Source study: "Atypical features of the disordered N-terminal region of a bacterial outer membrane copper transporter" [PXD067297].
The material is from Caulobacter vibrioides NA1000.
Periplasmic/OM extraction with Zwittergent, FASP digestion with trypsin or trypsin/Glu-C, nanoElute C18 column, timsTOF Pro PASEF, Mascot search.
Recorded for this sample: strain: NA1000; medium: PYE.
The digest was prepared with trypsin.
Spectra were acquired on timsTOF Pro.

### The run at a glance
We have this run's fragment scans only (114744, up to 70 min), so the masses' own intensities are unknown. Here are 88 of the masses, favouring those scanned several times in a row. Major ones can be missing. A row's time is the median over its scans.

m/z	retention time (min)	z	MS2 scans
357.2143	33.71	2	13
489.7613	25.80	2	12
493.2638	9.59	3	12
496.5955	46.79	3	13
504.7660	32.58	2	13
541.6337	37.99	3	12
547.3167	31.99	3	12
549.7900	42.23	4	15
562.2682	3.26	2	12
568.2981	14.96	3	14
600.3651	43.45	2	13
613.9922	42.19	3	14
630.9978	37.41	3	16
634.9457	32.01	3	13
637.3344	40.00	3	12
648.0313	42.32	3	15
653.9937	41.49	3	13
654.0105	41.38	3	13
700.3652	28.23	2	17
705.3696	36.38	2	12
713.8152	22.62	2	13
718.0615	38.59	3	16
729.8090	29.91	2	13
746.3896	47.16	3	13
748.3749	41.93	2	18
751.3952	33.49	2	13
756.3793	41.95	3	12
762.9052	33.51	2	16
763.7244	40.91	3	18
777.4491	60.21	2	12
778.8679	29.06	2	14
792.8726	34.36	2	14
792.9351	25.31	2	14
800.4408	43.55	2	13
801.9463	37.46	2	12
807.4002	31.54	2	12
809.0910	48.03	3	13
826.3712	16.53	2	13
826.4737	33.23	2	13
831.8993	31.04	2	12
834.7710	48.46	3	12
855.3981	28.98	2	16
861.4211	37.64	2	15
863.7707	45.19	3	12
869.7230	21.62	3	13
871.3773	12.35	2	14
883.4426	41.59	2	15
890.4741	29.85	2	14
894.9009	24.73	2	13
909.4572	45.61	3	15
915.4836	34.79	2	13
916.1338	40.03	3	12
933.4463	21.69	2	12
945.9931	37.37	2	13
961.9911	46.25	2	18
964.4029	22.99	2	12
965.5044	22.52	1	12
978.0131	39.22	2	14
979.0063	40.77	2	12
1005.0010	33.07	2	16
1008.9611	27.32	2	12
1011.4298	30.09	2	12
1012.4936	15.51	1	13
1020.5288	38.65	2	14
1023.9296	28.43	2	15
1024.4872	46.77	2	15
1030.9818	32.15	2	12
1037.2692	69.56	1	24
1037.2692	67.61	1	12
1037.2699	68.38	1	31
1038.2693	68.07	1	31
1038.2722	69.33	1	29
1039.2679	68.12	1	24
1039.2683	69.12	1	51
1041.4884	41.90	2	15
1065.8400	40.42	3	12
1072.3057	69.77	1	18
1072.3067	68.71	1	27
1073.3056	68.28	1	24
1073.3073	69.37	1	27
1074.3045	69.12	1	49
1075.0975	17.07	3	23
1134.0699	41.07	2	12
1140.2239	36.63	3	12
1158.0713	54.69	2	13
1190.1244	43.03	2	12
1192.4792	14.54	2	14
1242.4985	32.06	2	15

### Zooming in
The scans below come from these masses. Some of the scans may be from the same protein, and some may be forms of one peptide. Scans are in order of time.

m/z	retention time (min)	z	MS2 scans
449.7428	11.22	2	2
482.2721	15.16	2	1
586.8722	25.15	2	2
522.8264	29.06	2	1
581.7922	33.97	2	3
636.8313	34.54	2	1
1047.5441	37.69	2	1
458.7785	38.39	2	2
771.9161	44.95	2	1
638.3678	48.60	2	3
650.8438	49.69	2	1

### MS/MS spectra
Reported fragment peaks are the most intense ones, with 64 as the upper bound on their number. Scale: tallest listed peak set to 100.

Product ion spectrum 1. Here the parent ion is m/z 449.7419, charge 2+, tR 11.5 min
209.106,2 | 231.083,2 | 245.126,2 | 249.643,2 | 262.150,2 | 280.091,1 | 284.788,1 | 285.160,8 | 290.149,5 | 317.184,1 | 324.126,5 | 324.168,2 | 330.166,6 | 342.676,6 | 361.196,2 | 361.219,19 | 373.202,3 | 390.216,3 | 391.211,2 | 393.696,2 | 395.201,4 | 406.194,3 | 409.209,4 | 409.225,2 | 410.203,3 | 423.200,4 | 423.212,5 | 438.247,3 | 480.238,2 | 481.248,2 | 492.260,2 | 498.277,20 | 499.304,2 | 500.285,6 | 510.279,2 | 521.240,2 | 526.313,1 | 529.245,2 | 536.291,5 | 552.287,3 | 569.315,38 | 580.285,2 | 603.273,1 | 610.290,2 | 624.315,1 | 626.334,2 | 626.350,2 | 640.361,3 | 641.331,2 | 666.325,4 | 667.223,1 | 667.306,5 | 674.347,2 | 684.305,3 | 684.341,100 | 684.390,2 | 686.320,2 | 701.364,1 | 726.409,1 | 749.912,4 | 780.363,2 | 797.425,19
Assigned peaks: y(2) = 262.150, y(3) = 361.219, y(4) = 498.277, y(4)²⁺ = 249.643, y(5) = 569.315, y(5)²⁺ = 285.160, y(6) = 684.341, y(6)²⁺ = 342.676, y(7) = 797.425, b(3) = 330.166, y(2)-NH3 = 245.126, y(4)-NH3 = 481.248, y(5)-NH3 = 552.287, y(6)-H2O = 666.325, int. HVS = 324.168, int. AHVS = 395.201, int. DAHV = 423.200
Best hit: TLDAHVSR 0.99

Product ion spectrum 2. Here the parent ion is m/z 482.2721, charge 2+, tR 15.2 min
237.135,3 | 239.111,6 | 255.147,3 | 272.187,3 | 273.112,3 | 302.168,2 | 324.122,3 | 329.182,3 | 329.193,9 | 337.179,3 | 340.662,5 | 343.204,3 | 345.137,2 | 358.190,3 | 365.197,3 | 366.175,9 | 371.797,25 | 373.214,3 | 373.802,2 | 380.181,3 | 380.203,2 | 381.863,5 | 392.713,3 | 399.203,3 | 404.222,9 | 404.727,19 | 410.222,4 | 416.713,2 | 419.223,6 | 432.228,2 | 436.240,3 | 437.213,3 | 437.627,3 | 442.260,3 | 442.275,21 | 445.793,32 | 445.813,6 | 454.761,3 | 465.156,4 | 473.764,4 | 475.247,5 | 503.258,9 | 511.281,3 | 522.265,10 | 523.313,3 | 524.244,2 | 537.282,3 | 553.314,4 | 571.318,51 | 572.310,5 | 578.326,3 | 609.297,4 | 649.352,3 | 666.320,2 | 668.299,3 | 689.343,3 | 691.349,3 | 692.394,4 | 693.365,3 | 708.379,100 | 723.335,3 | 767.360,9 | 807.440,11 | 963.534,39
Assigned peaks: y(3) = 329.193, y(4) = 442.275, y(5) = 571.318, y(6) = 708.379, y(7) = 807.440, y(7)²⁺ = 404.222, b(5) = 522.265, y(2)-NH3 = 255.147, y(5)-H2O = 553.314, y(6)-NH3 = 691.349, parent-NH3²⁺ = 473.764, parent = 963.534, int. VH = 237.135, int. VHE = 366.175, int. HEIG = 437.213
Best hit: GVVHEIGPR 0.99

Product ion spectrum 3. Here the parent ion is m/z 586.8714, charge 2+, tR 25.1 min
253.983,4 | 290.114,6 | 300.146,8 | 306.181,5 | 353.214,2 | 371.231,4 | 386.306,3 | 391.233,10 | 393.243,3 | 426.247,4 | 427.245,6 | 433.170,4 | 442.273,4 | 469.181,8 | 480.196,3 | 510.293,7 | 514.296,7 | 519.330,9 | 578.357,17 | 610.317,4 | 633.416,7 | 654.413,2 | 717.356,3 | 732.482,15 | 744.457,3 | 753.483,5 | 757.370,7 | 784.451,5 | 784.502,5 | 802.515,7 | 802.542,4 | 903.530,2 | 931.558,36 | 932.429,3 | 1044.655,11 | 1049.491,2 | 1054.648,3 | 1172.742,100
Assigned peaks: y(3) = 391.233, y(4) = 519.330, y(7) = 802.515, y(8) = 931.558, y(9) = 1044.655, b(3) = 371.231, b(4) = 442.273, b(6) = 654.413, y(7)-NH3²⁺ = 393.243, b(3)-H2O = 353.214, parent-NH3²⁺ = 578.357, parent = 1172.742
Best hit: KIEAVIKPFK 0.99

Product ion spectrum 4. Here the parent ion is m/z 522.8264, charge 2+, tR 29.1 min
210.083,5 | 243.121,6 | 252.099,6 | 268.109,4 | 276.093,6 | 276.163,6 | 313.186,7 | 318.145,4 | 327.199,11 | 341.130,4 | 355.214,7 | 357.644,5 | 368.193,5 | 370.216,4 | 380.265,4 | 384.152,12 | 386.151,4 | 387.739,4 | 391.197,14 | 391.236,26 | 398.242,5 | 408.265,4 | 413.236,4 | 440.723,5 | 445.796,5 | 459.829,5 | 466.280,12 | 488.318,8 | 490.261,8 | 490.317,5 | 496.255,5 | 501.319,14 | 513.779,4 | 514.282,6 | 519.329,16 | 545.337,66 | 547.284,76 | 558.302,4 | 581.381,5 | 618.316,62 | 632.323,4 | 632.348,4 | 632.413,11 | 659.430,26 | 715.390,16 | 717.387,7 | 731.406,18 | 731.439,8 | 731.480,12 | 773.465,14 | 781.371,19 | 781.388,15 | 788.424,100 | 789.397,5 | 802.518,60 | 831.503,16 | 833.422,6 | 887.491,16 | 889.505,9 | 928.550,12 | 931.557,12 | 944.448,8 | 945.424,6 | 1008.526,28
Compared with scan 3, the neutral mass is about 128.09 Da lighter. The peaks in common include scan 3's y(3), y(4), y(7) and y(8).
Assigned peaks: y(3) = 391.236, y(4) = 519.329, y(5) = 632.413, y(6) = 731.480, y(7) = 802.518, y(8) = 931.557, y(8)²⁺ = 466.280, b(4) = 413.236, y(4)-H2O = 501.319
Best hit: IEAVIKPFK 0.99
Probable second peptide in the scan: GVVGLAGVDTR (2+, m/z 522.29): b(4) = 313.186, y(4) = 490.261, y(5) = 547.284, y(6) = 618.316, y(7) = 731.406, y(8) = 788.424, y(9) = 887.491

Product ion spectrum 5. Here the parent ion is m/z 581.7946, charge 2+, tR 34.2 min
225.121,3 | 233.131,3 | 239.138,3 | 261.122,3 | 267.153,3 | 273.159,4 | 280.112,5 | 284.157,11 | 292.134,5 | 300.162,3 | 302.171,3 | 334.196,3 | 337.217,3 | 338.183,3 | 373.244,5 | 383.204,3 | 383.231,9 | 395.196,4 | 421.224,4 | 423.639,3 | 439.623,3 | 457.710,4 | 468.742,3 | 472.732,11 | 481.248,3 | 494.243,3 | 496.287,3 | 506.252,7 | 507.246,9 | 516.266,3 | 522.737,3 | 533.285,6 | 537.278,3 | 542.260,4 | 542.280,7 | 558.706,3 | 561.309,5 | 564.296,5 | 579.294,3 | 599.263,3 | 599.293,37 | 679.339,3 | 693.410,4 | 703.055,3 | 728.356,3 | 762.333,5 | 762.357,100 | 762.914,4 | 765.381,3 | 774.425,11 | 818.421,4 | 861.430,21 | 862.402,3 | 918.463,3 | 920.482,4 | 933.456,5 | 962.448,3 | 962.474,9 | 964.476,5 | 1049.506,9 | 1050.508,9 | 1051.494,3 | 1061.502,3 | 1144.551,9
Assigned peaks: y(2) = 338.183, y(5) = 599.293, y(6) = 762.357, y(7) = 861.430, y(8) = 962.474, y(9) = 1049.506, b(3) = 302.171, y(8)-H2O²⁺ = 472.732, b(3)-H2O = 284.157, b(4)-H2O = 383.231, y(9) iso1 = 1050.508
Best hit: LSTVYGFGYR 0.99

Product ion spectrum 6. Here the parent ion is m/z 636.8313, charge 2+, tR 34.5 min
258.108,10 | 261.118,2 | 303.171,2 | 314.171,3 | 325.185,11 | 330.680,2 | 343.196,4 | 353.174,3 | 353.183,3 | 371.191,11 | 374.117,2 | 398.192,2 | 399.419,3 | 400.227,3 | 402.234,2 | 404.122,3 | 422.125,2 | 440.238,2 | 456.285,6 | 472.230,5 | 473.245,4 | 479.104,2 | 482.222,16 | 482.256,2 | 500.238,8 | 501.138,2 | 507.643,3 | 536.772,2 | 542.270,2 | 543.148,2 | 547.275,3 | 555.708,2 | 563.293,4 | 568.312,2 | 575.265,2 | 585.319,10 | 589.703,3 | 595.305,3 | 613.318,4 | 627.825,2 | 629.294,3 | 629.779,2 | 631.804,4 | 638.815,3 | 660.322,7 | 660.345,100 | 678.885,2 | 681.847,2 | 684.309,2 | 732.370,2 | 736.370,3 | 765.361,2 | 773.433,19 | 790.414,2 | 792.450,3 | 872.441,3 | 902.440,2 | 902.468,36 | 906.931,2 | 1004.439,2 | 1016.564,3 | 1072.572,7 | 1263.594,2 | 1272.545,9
Assigned peaks: y(3) = 400.227, y(4) = 563.293, y(5) = 660.345, y(5)²⁺ = 330.680, y(6) = 773.433, y(7) = 902.468, y(9) = 1072.572, b(3) = 258.108, b(4) = 371.191, b(5) = 500.238, b(6) = 613.318, b(4)-H2O = 353.183, b(5)-H2O = 482.222, b(6)-H2O = 595.305, a(4) = 343.196, a(6) = 585.319, parent-H2O²⁺ = 627.825
Best hit: EAGIEIPYPQR 0.99

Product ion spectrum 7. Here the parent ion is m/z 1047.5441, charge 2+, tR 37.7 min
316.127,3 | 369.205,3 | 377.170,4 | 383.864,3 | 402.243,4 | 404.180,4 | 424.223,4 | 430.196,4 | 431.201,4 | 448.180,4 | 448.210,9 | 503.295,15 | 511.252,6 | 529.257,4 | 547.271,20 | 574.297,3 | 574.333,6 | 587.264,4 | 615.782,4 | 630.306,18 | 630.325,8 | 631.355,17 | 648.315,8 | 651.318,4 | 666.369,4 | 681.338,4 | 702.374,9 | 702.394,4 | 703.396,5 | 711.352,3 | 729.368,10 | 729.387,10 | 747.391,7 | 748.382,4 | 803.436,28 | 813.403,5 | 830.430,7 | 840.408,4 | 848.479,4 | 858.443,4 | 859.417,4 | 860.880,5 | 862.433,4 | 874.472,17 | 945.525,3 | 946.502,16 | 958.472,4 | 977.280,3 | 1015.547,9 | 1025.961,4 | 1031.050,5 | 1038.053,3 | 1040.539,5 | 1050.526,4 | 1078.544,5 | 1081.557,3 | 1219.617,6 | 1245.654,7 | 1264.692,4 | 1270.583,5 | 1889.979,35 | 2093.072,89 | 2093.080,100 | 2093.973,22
Assigned peaks: none
Best hit: not identified

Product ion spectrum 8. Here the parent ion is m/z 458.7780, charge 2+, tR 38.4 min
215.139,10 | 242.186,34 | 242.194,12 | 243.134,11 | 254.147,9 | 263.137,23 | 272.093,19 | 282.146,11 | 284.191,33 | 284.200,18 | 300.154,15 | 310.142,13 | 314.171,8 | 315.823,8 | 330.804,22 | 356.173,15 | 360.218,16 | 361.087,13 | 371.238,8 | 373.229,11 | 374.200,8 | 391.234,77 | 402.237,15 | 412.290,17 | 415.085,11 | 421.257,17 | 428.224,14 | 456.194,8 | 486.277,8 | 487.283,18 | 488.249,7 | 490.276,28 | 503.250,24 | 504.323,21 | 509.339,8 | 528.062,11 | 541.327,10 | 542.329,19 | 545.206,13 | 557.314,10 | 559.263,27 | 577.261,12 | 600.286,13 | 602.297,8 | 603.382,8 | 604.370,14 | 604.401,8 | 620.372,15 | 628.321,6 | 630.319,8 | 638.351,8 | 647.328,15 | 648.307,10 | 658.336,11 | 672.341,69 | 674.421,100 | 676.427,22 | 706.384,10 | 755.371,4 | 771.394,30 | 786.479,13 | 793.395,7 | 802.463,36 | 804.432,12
Against scan 4, this peptide measures about 128.10 Da lighter. Shifted by that mass: scan 4's y(3) to 263.137 (y(2) here), y(4) to 391.234 (y(3) here), y(5) to 504.323 (y(4) here), y(6) to 603.382 (y(5) here), y(7) to 674.421 (y(6) here).
Assigned peaks: y(2) = 263.137, y(3) = 391.234, y(4) = 504.323, y(5) = 603.382, y(6) = 674.421, y(7)²⁺ = 402.237, b(2) = 243.134, b(3) = 314.171, a(2) = 215.139, int. EAV-H2O = 282.146, int. EAV = 300.154, int. AVIK = 412.290
Best hit: IEAVIKPF 0.99

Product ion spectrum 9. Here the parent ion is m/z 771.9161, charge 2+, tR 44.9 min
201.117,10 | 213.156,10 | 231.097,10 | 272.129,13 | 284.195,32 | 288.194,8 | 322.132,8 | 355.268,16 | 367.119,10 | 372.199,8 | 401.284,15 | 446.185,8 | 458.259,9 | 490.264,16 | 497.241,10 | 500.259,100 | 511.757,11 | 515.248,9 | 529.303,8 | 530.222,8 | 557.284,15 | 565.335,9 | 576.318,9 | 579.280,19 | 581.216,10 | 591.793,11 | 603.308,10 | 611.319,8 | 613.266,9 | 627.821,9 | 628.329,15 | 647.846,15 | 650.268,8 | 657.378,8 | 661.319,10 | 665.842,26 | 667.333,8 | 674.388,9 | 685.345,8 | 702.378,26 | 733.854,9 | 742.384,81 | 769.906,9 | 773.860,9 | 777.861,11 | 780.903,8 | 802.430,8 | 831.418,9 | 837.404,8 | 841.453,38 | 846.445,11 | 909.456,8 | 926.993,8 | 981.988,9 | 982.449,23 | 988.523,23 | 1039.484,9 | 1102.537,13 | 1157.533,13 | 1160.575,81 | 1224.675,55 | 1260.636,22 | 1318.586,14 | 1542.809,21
Assigned peaks: y(5) = 500.259, y(7) = 742.384, y(8) = 841.453, y(9) = 988.523, y(11) = 1160.575, y(13)²⁺ = 665.842, b(2) = 213.156, b(3) = 284.195, b(7) = 702.378, a(7) = 674.388
Best hit: LVAVGDFVELPNGGR 0.99

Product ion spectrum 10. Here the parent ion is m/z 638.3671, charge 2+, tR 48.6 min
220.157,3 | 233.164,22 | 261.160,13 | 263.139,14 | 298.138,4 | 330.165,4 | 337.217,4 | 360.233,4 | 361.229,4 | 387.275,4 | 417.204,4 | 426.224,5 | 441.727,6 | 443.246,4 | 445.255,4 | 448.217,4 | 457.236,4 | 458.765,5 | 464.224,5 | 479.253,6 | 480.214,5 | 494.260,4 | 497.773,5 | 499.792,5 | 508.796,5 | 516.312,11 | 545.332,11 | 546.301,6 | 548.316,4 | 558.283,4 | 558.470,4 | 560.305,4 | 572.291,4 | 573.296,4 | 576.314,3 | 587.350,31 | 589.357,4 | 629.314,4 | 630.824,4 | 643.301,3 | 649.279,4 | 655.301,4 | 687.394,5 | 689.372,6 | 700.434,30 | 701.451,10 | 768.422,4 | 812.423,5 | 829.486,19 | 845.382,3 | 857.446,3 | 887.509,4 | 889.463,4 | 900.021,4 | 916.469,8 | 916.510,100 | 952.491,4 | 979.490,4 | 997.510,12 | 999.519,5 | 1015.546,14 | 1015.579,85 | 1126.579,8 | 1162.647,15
Assigned peaks: y(3) = 387.275, y(4) = 516.312, y(5) = 587.350, y(6) = 700.434, y(7) = 829.486, y(8) = 916.510, y(8)²⁺ = 458.765, y(9) = 1015.579, y(10) = 1162.647, b(2) = 261.160, b(3) = 360.233, b(5) = 576.314, b(8) = 889.463, b(5)-H2O = 558.283, a(2) = 233.164, int. SEI = 330.165
Best hit: IFVSEIAEVIR 0.99

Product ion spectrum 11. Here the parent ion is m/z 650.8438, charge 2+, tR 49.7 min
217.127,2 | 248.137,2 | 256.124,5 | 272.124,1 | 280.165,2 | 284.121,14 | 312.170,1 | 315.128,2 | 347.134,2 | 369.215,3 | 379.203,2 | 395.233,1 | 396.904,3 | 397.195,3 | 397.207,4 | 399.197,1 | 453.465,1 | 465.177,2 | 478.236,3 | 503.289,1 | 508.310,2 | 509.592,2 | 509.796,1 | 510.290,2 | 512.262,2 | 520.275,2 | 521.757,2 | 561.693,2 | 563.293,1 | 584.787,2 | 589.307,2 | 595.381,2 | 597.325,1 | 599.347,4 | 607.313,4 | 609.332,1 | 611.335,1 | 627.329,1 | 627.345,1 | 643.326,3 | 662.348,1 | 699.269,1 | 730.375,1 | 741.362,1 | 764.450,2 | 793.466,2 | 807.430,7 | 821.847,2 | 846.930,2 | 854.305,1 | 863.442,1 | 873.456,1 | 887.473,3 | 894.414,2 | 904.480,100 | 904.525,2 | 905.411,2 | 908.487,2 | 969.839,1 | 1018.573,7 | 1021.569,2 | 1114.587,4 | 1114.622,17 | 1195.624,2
Assigned peaks: y(4) = 520.275, y(5) = 607.313, y(7) = 807.430, y(8) = 904.480, y(10) = 1114.622, b(3) = 284.121, b(4) = 397.207, y(5)-H2O = 589.307, b(4)-H2O = 379.203, b(6)-H2O = 563.293, a(4) = 369.215, int. PLPSL = 508.310
Best hit: DAPLPSLSELMK 0.99

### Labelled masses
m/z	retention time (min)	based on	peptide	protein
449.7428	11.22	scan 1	TLDAHVSR	Two-component response regulator (A0A0H3CD95)
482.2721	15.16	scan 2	GVVHEIGPR	Small-conductance mechanosensitive channel (A0A0H3CBE1)
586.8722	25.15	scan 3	KIEAVIKPFK	glnB
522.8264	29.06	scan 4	IEAVIKPFK	glnB
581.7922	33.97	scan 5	LSTVYGFGYR	Two-component response regulator (A0A0H3CD95)
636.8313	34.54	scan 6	EAGIEIPYPQR	Small-conductance mechanosensitive channel (A0A0H3CBE1)
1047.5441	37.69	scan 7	unknown	-
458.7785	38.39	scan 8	IEAVIKPF	glnB
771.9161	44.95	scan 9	LVAVGDFVELPNGGR	Small-conductance mechanosensitive channel (A0A0H3CBE1)
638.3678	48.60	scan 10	IFVSEIAEVIR	glnB
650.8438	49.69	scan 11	DAPLPSLSELMK	Two-component response regulator (A0A0H3CD95)

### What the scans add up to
- Scans 1, 5 and 11: 3 peptides of Two-component response regulator (CCNA_03434, A0A0H3CD95). These scans cover residues 25-36, 226-233 and 248-257 of its 270 residues.
- Scans 2, 6 and 9: 3 peptides of Small-conductance mechanosensitive channel (CCNA_03095, A0A0H3CBE1). These scans cover residues 125-148 and 267-277 of its 341 residues.
- Scans 3, 4, 8 and 10: 4 peptides of Nitrogen regulatory protein P-II (glnB, A0A0H3C8U4). These scans cover residues 3-12 and 91-101 of its 112 residues.